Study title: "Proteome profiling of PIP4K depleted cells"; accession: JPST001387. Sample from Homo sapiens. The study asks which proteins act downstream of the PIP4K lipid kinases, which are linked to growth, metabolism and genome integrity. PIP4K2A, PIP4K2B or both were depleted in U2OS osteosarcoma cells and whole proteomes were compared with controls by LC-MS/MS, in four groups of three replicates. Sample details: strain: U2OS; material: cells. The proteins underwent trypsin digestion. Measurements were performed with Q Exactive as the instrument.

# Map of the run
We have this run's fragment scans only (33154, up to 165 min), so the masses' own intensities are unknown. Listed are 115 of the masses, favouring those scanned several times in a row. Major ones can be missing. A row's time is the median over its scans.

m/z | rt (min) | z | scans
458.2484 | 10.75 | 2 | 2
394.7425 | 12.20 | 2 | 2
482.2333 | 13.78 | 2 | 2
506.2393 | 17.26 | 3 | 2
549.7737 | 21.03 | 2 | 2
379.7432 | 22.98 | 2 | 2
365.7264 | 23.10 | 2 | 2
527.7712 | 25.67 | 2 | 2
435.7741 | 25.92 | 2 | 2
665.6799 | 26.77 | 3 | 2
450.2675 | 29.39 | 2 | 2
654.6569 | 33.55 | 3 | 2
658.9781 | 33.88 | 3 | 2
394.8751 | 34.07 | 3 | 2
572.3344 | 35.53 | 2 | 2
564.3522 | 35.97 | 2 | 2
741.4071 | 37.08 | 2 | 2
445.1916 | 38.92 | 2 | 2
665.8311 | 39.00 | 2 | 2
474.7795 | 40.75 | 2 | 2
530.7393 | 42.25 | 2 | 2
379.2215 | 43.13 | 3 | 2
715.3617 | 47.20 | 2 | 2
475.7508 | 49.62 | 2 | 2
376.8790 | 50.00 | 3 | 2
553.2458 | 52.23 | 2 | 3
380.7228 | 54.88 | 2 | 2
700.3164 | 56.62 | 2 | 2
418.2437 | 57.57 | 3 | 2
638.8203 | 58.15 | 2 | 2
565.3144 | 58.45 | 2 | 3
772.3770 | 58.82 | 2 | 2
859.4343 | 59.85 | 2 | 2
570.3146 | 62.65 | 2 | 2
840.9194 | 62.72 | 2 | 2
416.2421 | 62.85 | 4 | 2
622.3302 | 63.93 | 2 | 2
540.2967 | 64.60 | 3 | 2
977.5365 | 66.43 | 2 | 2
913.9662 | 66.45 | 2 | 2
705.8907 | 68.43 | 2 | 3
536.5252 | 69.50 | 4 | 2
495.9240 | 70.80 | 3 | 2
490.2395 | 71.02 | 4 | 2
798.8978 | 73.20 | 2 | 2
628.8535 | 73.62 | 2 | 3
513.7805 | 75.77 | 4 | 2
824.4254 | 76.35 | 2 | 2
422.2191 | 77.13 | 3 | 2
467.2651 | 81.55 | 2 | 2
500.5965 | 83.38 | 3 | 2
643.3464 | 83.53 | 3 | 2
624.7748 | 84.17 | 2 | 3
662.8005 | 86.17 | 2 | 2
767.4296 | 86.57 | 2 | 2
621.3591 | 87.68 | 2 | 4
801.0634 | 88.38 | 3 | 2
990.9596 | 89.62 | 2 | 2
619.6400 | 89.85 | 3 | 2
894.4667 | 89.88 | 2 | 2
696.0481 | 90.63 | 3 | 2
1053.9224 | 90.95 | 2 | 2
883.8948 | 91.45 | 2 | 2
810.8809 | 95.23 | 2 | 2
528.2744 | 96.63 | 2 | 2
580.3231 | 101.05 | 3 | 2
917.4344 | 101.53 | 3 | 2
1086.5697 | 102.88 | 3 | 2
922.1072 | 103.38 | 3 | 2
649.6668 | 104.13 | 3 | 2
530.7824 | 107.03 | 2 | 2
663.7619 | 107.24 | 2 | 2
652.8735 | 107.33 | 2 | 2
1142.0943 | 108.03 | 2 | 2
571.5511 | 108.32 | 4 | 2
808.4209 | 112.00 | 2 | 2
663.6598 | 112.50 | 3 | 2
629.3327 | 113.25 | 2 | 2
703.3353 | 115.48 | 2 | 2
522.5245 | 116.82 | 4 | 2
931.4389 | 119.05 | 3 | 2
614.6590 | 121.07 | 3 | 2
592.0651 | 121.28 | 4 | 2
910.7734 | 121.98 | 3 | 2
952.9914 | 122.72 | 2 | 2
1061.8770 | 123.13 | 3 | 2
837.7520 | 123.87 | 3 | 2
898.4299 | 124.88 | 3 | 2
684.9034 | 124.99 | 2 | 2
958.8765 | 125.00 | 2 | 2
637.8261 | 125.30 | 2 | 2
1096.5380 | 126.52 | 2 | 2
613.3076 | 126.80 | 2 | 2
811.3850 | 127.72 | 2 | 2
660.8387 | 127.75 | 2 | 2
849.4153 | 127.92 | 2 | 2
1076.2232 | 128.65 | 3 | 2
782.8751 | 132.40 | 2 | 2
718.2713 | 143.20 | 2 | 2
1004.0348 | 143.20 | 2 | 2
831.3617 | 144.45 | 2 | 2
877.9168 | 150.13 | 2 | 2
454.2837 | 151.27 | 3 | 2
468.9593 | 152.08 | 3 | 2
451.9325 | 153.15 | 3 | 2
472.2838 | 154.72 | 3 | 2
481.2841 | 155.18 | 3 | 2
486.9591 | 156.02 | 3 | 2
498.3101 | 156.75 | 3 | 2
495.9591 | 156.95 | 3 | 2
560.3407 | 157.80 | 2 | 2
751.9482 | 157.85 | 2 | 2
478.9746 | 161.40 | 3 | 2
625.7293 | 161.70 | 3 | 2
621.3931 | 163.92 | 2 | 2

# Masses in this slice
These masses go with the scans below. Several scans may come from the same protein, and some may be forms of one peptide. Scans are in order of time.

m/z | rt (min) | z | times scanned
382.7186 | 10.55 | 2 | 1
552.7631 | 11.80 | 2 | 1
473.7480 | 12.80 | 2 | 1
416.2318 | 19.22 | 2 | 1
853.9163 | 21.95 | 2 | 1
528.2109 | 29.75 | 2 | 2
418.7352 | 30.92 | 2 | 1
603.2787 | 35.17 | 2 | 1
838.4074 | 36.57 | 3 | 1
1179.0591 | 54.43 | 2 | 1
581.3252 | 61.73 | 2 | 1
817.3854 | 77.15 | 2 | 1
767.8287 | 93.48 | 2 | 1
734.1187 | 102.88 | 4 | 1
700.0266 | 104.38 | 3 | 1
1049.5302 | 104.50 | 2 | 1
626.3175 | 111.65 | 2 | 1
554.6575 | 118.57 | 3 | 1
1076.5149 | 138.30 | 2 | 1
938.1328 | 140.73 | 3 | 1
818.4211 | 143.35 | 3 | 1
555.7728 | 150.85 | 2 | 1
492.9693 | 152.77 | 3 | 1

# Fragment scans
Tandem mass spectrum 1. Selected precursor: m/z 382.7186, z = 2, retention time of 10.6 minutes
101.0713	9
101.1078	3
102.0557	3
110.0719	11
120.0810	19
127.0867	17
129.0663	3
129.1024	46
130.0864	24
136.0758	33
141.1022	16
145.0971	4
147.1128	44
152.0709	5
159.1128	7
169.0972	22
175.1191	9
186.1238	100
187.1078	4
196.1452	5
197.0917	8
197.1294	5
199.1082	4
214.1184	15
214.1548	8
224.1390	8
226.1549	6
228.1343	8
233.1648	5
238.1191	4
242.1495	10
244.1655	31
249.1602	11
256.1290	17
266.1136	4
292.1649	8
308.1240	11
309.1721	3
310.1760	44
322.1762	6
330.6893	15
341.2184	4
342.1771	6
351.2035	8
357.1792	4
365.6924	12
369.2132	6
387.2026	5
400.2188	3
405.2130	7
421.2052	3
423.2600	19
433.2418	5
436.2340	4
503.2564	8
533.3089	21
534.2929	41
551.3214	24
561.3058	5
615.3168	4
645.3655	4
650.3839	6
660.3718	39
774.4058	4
Plausible peptides:
1) NVTVFGK | 0.95
What each peak is: 186.1238 a2, 129.1024 y1-H2O, 147.1128 y1, 534.2929 y5-NH3, 551.3214 y5, 130.0864 y1-NH3, 533.3089 y5-H2O, 120.0810 immonium F, 214.1184 b2, 351.2035 y3, 197.0917 b2-NH3, 405.2130 int(TVFG), 650.3839 y6, 561.3058 b5, 433.2418 y4-NH3, 187.1078 y2-NH3, 101.1078 immonium K

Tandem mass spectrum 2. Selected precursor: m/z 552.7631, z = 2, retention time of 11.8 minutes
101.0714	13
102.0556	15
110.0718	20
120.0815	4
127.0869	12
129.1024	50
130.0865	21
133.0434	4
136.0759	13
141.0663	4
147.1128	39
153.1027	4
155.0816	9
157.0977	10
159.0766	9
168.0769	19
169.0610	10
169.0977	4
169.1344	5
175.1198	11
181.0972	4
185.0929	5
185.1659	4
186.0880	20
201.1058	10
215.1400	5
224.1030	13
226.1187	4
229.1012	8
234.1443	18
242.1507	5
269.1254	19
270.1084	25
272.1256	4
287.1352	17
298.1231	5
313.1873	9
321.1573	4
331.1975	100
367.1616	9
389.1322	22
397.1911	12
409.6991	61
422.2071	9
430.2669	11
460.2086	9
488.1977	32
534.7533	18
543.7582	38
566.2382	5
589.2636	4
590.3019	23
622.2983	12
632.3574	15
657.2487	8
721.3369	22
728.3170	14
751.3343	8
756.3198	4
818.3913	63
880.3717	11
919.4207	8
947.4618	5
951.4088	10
Plausible peptides:
1) QGTPMC[Carbamidomethyl]VPSK | 0.99
What each peak is: 331.1975 y3, 818.3913 y7, 409.6991 y7++, 129.1024 y1-H2O, 147.1128 y1, 543.7582 parent-H2O++, 488.1977 int(PMC[Carbamidomethyl]V), 270.1084 b3-NH3, 590.3019 y5, 721.3369 y6, 389.1322 int(PMC[Carbamidomethyl]), 130.0865 y1-NH3, 186.0880 b2, 269.1254 b3-H2O, 168.0769 b2-H2O, 234.1443 y2, 287.1352 b3, 101.0714 a1, 430.2669 y4, 157.0977 int(PS-CO), 169.0610 b2-NH3, 201.1058 int(PM-CO), 367.1616 b4-NH3, 313.1873 y3-H2O, 159.0766 int(GT), 229.1012 int(PM), 657.2487 b6-H2O, 185.0929 int(PS), 756.3198 b7-H2O, 141.0663 int(GT-H2O), 133.0434 immonium C(cam)

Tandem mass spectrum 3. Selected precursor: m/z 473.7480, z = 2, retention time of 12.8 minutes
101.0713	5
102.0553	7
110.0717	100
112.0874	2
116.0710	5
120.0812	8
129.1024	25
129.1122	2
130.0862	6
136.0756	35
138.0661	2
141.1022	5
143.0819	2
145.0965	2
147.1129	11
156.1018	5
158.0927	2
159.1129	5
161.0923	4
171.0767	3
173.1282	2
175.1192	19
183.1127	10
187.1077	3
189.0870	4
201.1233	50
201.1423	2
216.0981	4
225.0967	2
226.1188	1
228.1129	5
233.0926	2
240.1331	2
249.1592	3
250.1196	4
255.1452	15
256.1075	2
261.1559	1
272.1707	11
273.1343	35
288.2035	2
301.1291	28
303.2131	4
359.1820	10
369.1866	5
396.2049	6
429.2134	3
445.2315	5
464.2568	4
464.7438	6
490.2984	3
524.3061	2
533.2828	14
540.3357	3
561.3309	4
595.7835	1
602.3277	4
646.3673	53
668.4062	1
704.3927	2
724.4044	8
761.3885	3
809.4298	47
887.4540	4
Plausible peptides:
1) HYIFNPR | 0.99
What each peak is: 110.0717 immonium H, 646.3673 y5, 809.4298 y6, 273.1343 a2, 136.0756 immonium Y, 301.1291 b2, 175.1192 y1, 255.1452 y2-NH3, 533.2828 y4, 272.1707 y2, 120.0812 immonium F, 396.2049 b3-H2O, 464.7438 parent-H2O++, 369.1866 y3-NH3, 112.0874 immonium R-NH3, 158.0927 y1-NH3, 129.1122 immonium R

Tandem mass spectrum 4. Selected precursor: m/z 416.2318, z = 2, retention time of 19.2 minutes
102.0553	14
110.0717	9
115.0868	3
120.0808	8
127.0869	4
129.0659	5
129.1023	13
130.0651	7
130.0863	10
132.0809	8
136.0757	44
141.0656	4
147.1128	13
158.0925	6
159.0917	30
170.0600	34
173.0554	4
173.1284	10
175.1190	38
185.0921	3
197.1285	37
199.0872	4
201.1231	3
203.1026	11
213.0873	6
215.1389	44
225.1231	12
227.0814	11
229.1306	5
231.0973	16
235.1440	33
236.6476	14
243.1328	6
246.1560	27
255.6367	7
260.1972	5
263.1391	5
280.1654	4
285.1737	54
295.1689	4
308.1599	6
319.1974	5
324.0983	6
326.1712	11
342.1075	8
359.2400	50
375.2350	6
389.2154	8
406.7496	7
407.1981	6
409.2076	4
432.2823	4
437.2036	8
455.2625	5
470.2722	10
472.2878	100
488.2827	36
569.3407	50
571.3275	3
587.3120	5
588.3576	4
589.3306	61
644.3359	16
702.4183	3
Plausible peptides:
1) ELTELAR | 0.99
What each peak is: 589.3306 y5, 359.2400 y3, 215.1389 a2, 175.1190 y1, 488.2827 y4, 246.1560 y2, 102.0553 a1, 225.1231 b2-H2O, 326.1712 b3-H2O, 470.2722 y4-H2O, 158.0925 y1-NH3, 243.1328 b2, 229.1306 y2-NH3, 295.1689 y5++, 702.4183 y6

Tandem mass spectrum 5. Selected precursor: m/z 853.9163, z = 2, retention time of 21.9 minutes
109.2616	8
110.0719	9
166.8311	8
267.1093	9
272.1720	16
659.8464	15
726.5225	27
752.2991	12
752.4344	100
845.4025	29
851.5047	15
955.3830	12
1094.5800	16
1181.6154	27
Plausible peptides:
1) MQEHSDQVPVGNIPR | 0.90
What each peak is: 752.4344 y7, 845.4025 parent-NH3++, 1181.6154 y11, 272.1720 y2, 1094.5800 y10, 659.8464 y12++, 851.5047 y8, 955.3830 b8, 110.0719 immonium H

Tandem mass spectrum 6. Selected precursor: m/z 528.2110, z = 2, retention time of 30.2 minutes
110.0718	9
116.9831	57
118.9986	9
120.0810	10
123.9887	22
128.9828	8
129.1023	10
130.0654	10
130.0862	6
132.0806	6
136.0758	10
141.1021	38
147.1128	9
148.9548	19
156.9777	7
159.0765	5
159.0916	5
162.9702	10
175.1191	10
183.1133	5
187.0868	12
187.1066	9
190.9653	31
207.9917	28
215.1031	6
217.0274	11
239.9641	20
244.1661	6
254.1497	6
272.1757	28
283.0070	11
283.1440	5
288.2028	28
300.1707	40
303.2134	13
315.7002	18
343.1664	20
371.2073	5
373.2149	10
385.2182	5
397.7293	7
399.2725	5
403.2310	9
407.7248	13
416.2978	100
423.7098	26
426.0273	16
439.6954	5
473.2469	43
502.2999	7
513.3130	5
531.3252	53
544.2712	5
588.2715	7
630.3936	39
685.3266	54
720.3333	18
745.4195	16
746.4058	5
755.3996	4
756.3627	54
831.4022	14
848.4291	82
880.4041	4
Plausible peptides: unidentified

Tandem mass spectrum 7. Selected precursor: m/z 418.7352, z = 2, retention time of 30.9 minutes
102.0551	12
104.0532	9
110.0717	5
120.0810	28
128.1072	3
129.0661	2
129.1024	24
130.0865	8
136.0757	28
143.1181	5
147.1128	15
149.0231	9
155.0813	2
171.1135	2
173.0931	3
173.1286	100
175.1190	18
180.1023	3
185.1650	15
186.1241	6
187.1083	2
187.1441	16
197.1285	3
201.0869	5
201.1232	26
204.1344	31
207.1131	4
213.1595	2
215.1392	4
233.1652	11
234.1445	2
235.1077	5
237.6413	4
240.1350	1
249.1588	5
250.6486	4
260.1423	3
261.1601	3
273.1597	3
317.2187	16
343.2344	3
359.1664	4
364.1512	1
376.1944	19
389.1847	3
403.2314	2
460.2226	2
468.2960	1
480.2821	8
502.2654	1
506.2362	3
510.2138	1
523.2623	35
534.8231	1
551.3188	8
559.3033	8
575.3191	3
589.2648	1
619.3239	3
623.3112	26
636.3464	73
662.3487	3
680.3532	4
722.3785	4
Plausible peptides:
1) SILFSNR | 0.98
What each peak is: 173.1286 a2, 636.3464 y5, 523.2623 y4, 120.0810 immonium F, 201.1232 b2, 376.1944 y3, 175.1190 y1, 233.1652 int(LF-CO), 235.1077 int(FS), 207.1131 int(FS-CO), 359.1664 y3-NH3, 506.2362 y4-NH3, 662.3487 b6, 619.3239 y5-NH3, 261.1601 int(LF)
Probably co-isolated: MKEIAEAYLGK [z=3] - 147.1128 y1, 204.1344 y2, 260.1423 b2, 317.2187 y3, 389.1847 b3, 480.2821 y4, 502.2654 b4, 551.3188 y5

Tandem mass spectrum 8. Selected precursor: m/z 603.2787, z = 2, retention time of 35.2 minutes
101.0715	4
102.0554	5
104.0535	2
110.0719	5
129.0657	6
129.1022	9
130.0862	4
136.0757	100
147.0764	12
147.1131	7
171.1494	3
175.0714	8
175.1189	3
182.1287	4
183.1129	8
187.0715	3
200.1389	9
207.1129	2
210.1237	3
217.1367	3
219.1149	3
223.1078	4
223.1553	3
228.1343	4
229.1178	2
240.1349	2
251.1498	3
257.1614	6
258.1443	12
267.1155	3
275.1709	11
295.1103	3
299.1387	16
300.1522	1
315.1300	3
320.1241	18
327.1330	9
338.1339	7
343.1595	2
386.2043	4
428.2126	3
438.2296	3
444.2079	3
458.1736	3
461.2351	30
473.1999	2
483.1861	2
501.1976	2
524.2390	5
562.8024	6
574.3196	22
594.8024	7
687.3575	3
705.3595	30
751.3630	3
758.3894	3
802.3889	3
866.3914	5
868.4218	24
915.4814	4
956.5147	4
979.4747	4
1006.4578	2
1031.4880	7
Plausible peptides:
1) SSYYMIGEQK | 0.99
What each peak is: 136.0757 immonium Y, 705.3595 y6, 461.2351 y4, 868.4218 y7, 574.3196 y5, 320.1241 b3-H2O, 299.1387 int(YY-CO), 147.0764 a2, 258.1443 y2-NH3, 275.1709 y2, 129.1022 y1-H2O, 327.1330 int(YY), 175.0714 b2, 338.1339 b3, 1031.4880 y8, 147.1131 y1, 257.1614 y2-H2O, 102.0554 immonium E, 386.2043 y3-H2O, 130.0862 y1-NH3, 101.0715 immonium Q, 315.1300 int(GEQ), 295.1103 int(YM), 458.1736 int(YYM), 187.0715 int(GE), 428.2126 int(IGEQ), 267.1155 int(YM-CO), 444.2079 y4-NH3, 501.1976 b4, 483.1861 b4-H2O, 104.0535 immonium M, 473.1999 a4

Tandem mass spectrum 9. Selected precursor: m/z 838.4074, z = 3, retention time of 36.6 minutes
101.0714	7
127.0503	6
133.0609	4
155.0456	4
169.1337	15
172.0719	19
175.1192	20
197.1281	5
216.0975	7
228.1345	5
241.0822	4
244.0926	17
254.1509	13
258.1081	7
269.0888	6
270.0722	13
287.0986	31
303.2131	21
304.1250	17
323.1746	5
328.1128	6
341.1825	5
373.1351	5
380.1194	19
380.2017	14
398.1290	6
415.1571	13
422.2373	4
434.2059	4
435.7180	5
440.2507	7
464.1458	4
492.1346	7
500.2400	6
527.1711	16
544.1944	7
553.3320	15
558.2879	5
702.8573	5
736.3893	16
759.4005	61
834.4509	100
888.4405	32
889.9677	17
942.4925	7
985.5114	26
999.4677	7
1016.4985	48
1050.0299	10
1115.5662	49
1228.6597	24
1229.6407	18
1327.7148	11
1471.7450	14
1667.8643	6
Plausible peptides:
1) GNDQESSQPVGSVIVQEPTEEKR | 0.99
What each peak is: 834.4509 y15++, 759.4005 y6, 1115.5662 y9, 1016.4985 y8, 888.4405 y7, 287.0986 b3, 985.5114 y18++, 1228.6597 y10, 303.2131 y2, 175.1192 y1, 172.0719 b2, 889.9677 y16-NH3++, 244.0926 int(DQ), 736.3893 y13++, 527.1711 b5-NH3, 169.1337 int(PV-CO), 553.3320 int(PVGSVI), 380.2017 y6++, 270.0722 b3-NH3, 415.1571 b4, 254.1509 int(PVG), 1327.7148 y11, 1050.0299 y19++, 101.0714 immonium Q, 999.4677 y8-NH3, 258.1081 int(QE), 216.0975 int(SQ), 440.2507 int(PVGSV), 544.1944 b5, 269.0888 b3-H2O, 500.2400 y8-NH3++, 398.1290 b4-NH3, 373.1351 int(DQE), 197.1281 int(PV), 341.1825 int(PVGS), 435.7180 y7-H2O++, 558.2879 y9++, 228.1345 int(VQ), 155.0456 b2-NH3

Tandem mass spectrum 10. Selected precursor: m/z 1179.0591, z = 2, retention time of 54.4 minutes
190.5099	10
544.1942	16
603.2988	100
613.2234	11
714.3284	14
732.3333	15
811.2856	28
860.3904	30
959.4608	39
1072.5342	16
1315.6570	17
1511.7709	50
Against scan 9, this peptide measures about 156.10 Da lighter. Shared peaks include that scan's b5. Shifted by that mass: scan 9's y6 to 603.2988 (y5 here), y7 to 732.3333 (y6 here), y8 to 860.3904 (y7 here), y9 to 959.4608 (y8 here).
Plausible peptides:
1) GNDQESSQPVGSVIVQEPTEEK | 0.90
What each peak is: 603.2988 y5, 1511.7709 y14, 959.4608 y8, 860.3904 y7, 1315.6570 y12, 1072.5342 y9, 544.1942 b5, 732.3333 y6, 714.3284 y6-H2O, 613.2234 b6-H2O

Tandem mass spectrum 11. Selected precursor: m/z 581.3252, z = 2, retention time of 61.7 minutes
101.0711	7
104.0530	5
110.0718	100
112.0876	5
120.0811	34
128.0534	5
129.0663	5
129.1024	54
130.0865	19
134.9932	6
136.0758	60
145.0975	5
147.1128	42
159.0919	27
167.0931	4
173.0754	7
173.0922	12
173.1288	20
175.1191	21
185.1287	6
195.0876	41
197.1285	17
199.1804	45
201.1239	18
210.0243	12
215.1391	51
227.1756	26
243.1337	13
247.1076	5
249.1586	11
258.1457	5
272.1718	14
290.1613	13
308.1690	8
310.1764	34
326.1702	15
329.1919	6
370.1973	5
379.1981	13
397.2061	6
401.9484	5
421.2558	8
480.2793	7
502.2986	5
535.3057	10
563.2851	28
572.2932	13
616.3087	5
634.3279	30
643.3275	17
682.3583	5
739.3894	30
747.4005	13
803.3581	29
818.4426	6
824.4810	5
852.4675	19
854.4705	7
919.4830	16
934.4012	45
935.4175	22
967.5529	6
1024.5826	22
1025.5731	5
Plausible peptides:
1) HGLINFGIYK | 0.99
What each peak is: 110.0718 immonium H, 136.0758 immonium Y, 129.1024 y1-H2O, 199.1804 int(LI-CO), 147.1128 y1, 195.0876 b2, 310.1764 y2, 120.0811 immonium F, 739.3894 b7, 227.1756 int(LI), 1024.5826 y9, 852.4675 b8, 130.0865 y1-NH3, 290.1613 b3-H2O, 535.3057 b5, 308.1690 b3, 421.2558 b4, 480.2793 y4, 854.4705 y7, 967.5529 y8, 824.4810 a8, 370.1973 b7++, 682.3583 b6, 167.0931 a2

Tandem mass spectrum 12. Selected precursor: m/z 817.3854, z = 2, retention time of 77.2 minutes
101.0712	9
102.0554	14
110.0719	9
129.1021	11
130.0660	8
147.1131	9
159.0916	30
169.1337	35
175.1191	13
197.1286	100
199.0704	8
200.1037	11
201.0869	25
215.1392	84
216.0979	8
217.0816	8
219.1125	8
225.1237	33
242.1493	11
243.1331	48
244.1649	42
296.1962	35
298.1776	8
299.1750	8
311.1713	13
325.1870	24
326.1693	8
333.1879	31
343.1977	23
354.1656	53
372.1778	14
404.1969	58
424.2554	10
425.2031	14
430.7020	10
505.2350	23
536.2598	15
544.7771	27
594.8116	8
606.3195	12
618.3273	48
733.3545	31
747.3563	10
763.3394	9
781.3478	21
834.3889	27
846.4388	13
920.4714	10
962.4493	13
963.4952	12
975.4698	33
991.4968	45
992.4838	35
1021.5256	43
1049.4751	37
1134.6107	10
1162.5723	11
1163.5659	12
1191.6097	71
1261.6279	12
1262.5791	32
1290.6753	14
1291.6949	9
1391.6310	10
Plausible peptides:
1) ELEASEELDTIC[Carbamidomethyl]PK | 0.99
What each peak is: 215.1392 a2, 404.1969 y3, 354.1656 b3-H2O, 618.3273 y5, 243.1331 b2, 244.1649 y2, 975.4698 y8, 225.1237 b2-H2O, 1262.5791 y11, 733.3545 y6, 102.0554 a1, 425.2031 b4-H2O, 372.1778 b3, 846.4388 y7, 129.1021 y1-H2O, 1391.6310 y12, 147.1131 y1

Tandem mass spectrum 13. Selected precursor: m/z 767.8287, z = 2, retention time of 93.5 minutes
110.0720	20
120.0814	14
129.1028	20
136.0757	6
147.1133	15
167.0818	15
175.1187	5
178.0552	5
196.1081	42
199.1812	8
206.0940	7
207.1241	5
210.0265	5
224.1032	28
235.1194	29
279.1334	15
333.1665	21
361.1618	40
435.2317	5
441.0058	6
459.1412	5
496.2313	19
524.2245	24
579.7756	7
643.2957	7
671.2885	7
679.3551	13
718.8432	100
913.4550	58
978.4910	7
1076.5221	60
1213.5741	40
Plausible peptides: not identified

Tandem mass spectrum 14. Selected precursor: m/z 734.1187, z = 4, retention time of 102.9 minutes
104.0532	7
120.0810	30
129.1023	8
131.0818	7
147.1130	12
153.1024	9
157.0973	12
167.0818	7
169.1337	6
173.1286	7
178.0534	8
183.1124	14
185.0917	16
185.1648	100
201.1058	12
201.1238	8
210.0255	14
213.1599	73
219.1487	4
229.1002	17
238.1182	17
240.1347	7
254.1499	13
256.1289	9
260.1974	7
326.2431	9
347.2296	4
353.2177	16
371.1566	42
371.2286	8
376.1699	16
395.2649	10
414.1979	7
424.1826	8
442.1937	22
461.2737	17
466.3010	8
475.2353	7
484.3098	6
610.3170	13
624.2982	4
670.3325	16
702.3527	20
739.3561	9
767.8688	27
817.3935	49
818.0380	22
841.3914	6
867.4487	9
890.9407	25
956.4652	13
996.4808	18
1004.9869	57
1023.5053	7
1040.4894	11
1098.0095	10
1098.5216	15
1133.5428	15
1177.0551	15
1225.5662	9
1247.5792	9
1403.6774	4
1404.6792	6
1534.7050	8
Plausible peptides:
1) VIISAPSADAPMFVMGVNHEKYDNSLK | 0.99
What each peak is: 185.1648 a2, 213.1599 b2, 1004.9869 y17++, 817.3935 y14++, 371.1566 int(PSAD), 120.0810 immonium F, 767.8688 y13++, 890.9407 y15++, 442.1937 int(PSADA), 702.3527 y12++, 996.4808 y8, 238.1182 int(SAP-H2O), 229.1002 int(PM), 461.2737 y4, 376.1699 int(PMF), 185.0917 int(PS), 670.3325 y17+++, 1177.0551 y21++, 1133.5428 y9, 183.1124 int(IS-H2O), 956.4652 y16++, 201.1058 int(PM-CO), 157.0973 int(GV), 147.1130 y1, 1040.4894 y18++, 1098.0095 y19++, 395.2649 b4-H2O, 1225.5662 y22++, 867.4487 y7, 326.2431 b3, 256.1289 int(SAP), 1247.5792 y10, 739.3561 y6, 201.1238 int(IS), 1534.7050 y13, 466.3010 b5-H2O, 129.1023 y1-H2O, 104.0532 immonium M, 167.0818 int(PS-H2O), 260.1974 y2, 475.2353 int(PMFV), 173.1286 int(IS-CO), 484.3098 b5, 1404.6792 y12 isotope, 624.2982 y10++, 1403.6774 y12, 347.2296 y3

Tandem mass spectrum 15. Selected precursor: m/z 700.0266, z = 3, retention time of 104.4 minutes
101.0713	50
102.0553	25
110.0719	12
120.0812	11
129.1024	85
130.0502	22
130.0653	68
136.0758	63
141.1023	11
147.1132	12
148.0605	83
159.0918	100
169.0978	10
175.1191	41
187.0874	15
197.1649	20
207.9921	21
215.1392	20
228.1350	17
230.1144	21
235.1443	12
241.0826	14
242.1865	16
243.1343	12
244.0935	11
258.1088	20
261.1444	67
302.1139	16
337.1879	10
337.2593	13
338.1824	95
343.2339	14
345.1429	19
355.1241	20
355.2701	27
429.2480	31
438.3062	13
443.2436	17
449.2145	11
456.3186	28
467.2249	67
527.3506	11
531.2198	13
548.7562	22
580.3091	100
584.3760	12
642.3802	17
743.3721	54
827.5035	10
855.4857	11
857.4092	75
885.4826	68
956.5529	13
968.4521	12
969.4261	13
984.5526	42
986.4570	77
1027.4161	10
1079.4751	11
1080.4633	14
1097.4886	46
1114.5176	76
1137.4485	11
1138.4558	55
Plausible peptides:
1) KLLTQDWVQENYLEYR | 0.99
What each peak is: 159.0918 immonium W, 580.3091 y4, 338.1824 y2, 986.4570 y7, 1114.5176 y8, 857.4092 y6, 885.4826 b7, 467.2249 y3, 136.0758 immonium Y, 743.3721 y5, 101.0713 immonium Q, 1097.4886 y8-NH3, 984.5526 b8, 175.1191 y1, 456.3186 b4, 355.2701 b3, 102.0553 immonium E, 548.7562 y8-H2O++, 230.1144 int(TQ), 215.1392 int(LT), 258.1088 int(QE), 345.1429 int(TQD), 443.2436 b7++, 228.1350 int(VQ), 302.1139 int(DW), 242.1865 b2, 531.2198 int(TQDW), 438.3062 b4-H2O, 969.4261 y7-NH3, 337.2593 b3-H2O, 956.5529 a8, 968.4521 y7-H2O, 584.3760 b5, 243.1343 int(LE), 449.2145 y3-H2O, 244.0935 int(QD)

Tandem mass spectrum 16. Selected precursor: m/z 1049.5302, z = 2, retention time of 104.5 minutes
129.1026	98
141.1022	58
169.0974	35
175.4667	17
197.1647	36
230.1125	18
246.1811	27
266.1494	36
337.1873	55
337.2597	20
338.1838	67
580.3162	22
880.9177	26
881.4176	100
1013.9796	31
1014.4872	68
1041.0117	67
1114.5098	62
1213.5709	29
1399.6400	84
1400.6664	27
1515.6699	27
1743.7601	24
Same neutral mass as scan 15, in a different charge state and at about the same time. The peaks in common include that scan's y2, y4 and y8.
Plausible peptides:
1) KLLTQDWVQENYLEYR | 0.90
What each peak is: 1399.6400 y10, 338.1838 y2, 1041.0117 parent-NH3++, 1114.5098 y8, 1213.5709 y9, 1743.7601 y13, 580.3162 y4, 337.2597 b3-H2O

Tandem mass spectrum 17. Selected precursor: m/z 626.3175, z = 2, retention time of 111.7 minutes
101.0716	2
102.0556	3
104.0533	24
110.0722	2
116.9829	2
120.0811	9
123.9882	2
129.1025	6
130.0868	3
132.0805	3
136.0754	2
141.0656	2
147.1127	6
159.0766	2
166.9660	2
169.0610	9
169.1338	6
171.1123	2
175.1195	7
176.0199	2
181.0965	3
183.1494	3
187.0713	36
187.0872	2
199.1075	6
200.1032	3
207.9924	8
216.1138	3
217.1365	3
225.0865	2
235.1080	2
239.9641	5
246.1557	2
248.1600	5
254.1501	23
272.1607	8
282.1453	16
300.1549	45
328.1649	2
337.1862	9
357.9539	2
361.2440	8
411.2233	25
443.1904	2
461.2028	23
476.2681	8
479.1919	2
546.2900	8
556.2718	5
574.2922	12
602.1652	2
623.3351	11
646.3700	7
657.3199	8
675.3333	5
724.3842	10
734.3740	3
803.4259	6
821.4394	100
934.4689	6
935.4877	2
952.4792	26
Plausible peptides:
1) EGIMPTFDLTK | 0.99
What each peak is: 821.4394 y7, 300.1549 b3, 187.0713 b2, 952.4792 y8, 411.2233 y7++, 104.0533 immonium M, 461.2028 int(PTFD), 282.1453 b3-H2O, 623.3351 y5, 724.3842 y6, 120.0811 immonium F, 169.0610 b2-H2O, 476.2681 y4, 272.1607 a3, 361.2440 y3, 803.4259 y7-H2O, 199.1075 int(PT), 147.1127 y1, 934.4689 y8-H2O, 129.1025 y1-H2O, 248.1600 y2, 675.3333 int(PTFDLT), 181.0965 int(PT-H2O), 102.0556 a1, 130.0868 y1-NH3, 171.1123 int(GI), 159.0766 a2

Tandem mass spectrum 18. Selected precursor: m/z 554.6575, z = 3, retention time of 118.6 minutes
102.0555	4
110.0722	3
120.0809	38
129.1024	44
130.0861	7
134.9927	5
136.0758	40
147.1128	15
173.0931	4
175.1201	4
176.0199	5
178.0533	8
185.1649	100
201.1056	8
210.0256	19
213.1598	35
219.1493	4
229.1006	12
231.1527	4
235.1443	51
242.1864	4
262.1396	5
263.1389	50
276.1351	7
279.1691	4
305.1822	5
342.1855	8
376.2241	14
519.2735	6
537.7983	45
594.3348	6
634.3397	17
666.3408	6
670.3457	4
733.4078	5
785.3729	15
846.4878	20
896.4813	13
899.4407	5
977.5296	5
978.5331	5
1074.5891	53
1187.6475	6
Plausible peptides:
1) VIYVLPMLTIKEDK | 0.99
What each peak is: 185.1649 a2, 1074.5891 y9, 235.1443 int(YV-CO), 263.1389 int(YV), 537.7983 y9++, 129.1024 y1-H2O, 136.0758 immonium Y, 213.1598 b2, 846.4878 y7, 147.1128 y1, 376.2241 b3, 229.1006 int(PM), 342.1855 int(LPM), 201.1056 int(PM-CO), 130.0861 y1-NH3, 594.3348 y10++, 519.2735 y4, 1187.6475 y10, 262.1396 y2, 978.5331 y8 isotope, 977.5296 y8, 733.4078 y6, 242.1864 int(IK), 102.0555 immonium E

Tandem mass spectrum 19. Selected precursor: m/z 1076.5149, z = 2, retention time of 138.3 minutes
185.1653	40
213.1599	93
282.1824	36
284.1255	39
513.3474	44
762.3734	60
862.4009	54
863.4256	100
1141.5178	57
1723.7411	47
Plausible peptides:
1) VISEPGEAEVFMTPEDFVR | 0.90
What each peak is: 863.4256 y7, 213.1599 b2, 762.3734 y6, 1141.5178 y9, 862.4009 y15++, 185.1653 a2, 284.1255 int(EPG), 282.1824 b3-H2O

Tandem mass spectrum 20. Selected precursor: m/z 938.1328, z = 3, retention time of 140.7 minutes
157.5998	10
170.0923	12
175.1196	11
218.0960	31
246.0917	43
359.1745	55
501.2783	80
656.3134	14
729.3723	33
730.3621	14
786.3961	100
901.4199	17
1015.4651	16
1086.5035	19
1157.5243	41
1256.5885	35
Plausible peptides:
1) NMITGTAPLDGC[Carbamidomethyl]ILVVAANDGPMPQTR | 0.90
What each peak is: 501.2783 y4, 359.1745 b3, 246.0917 b2, 1157.5243 y11, 729.3723 y6, 218.0960 a2, 1086.5035 y10, 901.4199 y8, 1015.4651 y9, 175.1196 y1

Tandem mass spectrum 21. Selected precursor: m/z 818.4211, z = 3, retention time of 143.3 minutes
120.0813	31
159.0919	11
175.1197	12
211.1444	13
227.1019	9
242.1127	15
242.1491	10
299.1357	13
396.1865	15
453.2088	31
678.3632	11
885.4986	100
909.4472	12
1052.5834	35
Plausible peptides:
1) [Acetyl]-AAGGPGAGSAAPVSSTSSLPLAALNMR | 0.60
2) anything else | 0.40
What each peak is: 885.4986 y8, 453.2088 b6, 242.1127 b3, 396.1865 b5, 299.1357 b4, 211.1444 int(LP), 175.1197 y1

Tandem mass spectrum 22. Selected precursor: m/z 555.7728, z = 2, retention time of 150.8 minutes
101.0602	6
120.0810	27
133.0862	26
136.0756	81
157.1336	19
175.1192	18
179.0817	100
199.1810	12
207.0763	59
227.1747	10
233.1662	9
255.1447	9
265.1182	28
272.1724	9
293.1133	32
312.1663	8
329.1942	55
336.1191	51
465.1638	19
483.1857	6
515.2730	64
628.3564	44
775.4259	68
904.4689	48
Plausible peptides:
1) [Carbamyl]-YEFLWGPR | 0.90
What each peak is: 179.0817 a1, 136.0756 immonium Y, 775.4259 y6, 515.2730 y4, 207.0763 b1, 329.1942 y3, 336.1191 b2, 904.4689 y7, 628.3564 y5, 120.0810 immonium F, 175.1192 y1, 255.1447 y2-NH3, 272.1724 y2, 312.1663 y3-NH3, 483.1857 b3

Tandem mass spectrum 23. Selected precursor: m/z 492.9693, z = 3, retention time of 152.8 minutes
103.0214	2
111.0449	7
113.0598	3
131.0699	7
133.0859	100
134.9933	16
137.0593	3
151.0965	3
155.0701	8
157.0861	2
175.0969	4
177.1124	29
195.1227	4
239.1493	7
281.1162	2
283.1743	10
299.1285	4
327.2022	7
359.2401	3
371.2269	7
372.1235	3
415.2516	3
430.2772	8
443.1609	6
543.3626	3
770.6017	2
Plausible peptides: none found

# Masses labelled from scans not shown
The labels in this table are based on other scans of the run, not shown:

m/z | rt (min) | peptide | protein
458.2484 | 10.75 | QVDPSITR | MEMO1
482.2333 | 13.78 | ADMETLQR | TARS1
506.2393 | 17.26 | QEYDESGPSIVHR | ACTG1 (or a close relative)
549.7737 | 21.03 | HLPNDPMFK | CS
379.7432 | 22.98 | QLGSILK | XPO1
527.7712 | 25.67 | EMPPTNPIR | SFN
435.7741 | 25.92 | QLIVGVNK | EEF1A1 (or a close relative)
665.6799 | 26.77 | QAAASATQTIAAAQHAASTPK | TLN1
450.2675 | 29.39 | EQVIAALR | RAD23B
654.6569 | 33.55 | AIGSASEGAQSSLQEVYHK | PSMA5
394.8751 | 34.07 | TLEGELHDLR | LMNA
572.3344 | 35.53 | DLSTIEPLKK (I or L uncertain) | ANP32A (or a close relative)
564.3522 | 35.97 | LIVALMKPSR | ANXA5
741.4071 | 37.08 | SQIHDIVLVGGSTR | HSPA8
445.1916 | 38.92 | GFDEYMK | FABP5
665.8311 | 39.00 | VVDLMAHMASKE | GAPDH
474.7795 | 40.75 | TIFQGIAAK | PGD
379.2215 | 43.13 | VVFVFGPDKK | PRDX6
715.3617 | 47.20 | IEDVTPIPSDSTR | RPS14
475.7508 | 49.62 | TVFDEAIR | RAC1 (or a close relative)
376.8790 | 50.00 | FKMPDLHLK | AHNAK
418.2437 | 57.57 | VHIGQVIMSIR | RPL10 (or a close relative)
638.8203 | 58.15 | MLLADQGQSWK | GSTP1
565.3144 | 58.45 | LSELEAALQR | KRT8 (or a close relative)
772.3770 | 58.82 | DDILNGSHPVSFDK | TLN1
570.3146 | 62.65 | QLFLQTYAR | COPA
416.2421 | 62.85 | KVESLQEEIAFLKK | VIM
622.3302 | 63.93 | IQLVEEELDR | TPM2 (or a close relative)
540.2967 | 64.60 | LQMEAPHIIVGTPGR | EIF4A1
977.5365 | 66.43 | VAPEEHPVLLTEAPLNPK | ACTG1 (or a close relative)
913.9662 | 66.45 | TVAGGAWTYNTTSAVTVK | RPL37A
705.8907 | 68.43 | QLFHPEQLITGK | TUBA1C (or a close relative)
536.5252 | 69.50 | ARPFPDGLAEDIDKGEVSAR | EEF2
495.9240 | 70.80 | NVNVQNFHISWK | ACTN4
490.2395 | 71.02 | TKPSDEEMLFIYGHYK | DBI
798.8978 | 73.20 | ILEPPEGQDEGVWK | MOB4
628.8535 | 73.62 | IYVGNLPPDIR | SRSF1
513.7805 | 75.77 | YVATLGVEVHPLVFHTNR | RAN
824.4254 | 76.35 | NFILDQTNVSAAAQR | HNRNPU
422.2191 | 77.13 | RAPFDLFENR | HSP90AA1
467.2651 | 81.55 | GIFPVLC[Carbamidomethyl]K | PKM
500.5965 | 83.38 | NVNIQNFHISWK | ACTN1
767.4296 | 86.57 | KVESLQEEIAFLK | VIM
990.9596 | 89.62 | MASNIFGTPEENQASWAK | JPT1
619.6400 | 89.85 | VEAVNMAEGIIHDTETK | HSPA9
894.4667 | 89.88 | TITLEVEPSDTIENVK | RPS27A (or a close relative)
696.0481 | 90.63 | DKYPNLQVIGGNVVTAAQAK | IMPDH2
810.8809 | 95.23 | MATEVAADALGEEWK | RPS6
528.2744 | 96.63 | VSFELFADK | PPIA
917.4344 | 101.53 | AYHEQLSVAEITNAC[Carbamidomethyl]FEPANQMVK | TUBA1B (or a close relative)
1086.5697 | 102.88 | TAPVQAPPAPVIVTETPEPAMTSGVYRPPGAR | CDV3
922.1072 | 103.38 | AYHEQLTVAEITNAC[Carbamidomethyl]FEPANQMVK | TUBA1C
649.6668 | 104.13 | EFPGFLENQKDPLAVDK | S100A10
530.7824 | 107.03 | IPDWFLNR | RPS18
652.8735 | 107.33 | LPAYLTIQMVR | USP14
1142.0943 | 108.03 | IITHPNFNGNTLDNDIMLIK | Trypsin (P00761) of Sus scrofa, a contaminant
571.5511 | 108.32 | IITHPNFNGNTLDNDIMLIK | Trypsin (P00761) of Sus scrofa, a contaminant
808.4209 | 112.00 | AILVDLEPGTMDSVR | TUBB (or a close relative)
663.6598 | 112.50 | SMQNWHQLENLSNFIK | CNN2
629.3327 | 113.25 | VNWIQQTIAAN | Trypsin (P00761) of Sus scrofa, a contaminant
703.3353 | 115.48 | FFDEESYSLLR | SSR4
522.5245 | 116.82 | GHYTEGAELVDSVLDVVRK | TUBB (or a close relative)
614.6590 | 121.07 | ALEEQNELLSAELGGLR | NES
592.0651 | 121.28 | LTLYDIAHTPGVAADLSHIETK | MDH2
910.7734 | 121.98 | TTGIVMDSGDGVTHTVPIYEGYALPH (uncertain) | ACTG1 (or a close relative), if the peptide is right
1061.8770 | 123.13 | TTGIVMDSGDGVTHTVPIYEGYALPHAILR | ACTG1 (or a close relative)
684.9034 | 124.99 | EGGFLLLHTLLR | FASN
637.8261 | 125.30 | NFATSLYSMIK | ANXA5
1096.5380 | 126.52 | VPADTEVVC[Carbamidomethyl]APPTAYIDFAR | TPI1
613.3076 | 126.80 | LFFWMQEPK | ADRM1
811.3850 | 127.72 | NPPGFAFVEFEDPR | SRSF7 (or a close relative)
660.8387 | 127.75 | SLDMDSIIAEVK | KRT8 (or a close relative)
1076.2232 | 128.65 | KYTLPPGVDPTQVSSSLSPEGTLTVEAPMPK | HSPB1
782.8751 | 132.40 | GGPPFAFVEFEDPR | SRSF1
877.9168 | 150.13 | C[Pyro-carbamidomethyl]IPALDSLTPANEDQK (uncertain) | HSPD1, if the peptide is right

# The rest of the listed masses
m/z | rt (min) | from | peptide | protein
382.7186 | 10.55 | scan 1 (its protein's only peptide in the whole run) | NVTVFGK | ADAMTS14 (rests on one peptide)
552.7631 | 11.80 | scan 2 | QGTPMC[Carbamidomethyl]VPSK | EIF5B
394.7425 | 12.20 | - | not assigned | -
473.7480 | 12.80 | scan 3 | HYIFNPR | UGGT1
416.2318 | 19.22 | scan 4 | ELTELAR | ACSL3
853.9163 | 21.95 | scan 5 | MQEHSDQVPVGNIPR | MCM7
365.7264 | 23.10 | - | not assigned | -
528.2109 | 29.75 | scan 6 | not assigned | -
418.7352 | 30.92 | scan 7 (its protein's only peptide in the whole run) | SILFSNR | TTC1 (rests on one peptide)
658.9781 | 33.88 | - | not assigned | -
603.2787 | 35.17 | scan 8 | SSYYMIGEQK | NNMT
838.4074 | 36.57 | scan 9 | GNDQESSQPVGSVIVQEPTEEKR | PAGE2 (or a close relative)
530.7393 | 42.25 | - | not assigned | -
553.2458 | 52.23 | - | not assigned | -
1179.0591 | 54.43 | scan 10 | GNDQESSQPVGSVIVQEPTEEK | PAGE2 (or a close relative)
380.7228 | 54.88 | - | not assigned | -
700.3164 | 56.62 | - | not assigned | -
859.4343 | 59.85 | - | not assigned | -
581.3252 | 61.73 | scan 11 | HGLINFGIYK | KDM1A
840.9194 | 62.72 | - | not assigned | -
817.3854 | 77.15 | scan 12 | ELEASEELDTIC[Carbamidomethyl]PK | GLRX3
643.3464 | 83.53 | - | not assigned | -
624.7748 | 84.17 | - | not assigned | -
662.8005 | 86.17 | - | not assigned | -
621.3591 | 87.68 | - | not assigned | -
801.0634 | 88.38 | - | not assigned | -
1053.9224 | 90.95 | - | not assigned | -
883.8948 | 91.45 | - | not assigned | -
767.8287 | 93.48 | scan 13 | not assigned | -
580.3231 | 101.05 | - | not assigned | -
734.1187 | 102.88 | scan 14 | VIISAPSADAPMFVMGVNHEKYDNSLK | GAPDH
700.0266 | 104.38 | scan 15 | KLLTQDWVQENYLEYR | MAGEA4 (or a close relative)
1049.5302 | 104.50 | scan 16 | KLLTQDWVQENYLEYR | MAGEA4 (or a close relative)
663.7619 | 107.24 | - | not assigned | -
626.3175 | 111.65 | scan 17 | EGIMPTFDLTK | PAGE2 (or a close relative)
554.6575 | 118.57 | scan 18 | VIYVLPMLTIKEDK | LARS1
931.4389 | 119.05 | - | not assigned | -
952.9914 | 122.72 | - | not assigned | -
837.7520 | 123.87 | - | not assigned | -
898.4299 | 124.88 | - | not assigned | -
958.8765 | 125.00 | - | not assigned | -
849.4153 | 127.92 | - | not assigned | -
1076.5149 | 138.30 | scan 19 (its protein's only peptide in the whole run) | VISEPGEAEVFMTPEDFVR | MICU1 (rests on one peptide)
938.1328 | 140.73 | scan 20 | NMITGTAPLDGC[Carbamidomethyl]ILVVAANDGPMPQTR | TUFM
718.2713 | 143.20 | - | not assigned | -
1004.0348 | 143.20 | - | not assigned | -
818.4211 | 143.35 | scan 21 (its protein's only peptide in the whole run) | [Acetyl]-AAGGPGAGSAAPVSSTSSLPLAALNMR (uncertain) | MYD88, if the peptide is right (rests on one peptide)
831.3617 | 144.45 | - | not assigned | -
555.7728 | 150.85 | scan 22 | [Carbamyl]-YEFLWGPR | MAGEA4 (or a close relative)
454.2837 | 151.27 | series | likely a PEG-type polymer or detergent, one of a series 44.026 Da apart in neutral mass | -
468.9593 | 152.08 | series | likely a PEG-type polymer or detergent, one of a series 44.026 Da apart in neutral mass | -
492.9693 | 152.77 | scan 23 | not assigned | -
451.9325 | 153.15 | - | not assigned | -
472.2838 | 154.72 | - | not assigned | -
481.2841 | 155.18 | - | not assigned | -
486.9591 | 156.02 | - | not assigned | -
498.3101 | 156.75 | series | likely a PEG-type polymer or detergent, one of a series 44.026 Da apart in neutral mass | -
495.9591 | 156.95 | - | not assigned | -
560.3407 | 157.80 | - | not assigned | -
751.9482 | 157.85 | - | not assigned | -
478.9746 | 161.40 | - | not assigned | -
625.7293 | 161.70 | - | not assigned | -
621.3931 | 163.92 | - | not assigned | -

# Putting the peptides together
- Scans 9, 10 and 17: 3 peptides of P antigen family member 2 (PAGE2, Q7Z2X7). These scans cover residues 15-37 and 92-102 of its 111 residues. Each could also come from a close relative.
- Scans 15, 16 and 22: 2 peptides of Melanoma-associated antigen 4 (MAGEA4, P43358). These scans cover residues 245-260 and 270-277 of its 317 residues. Each could also come from a close relative.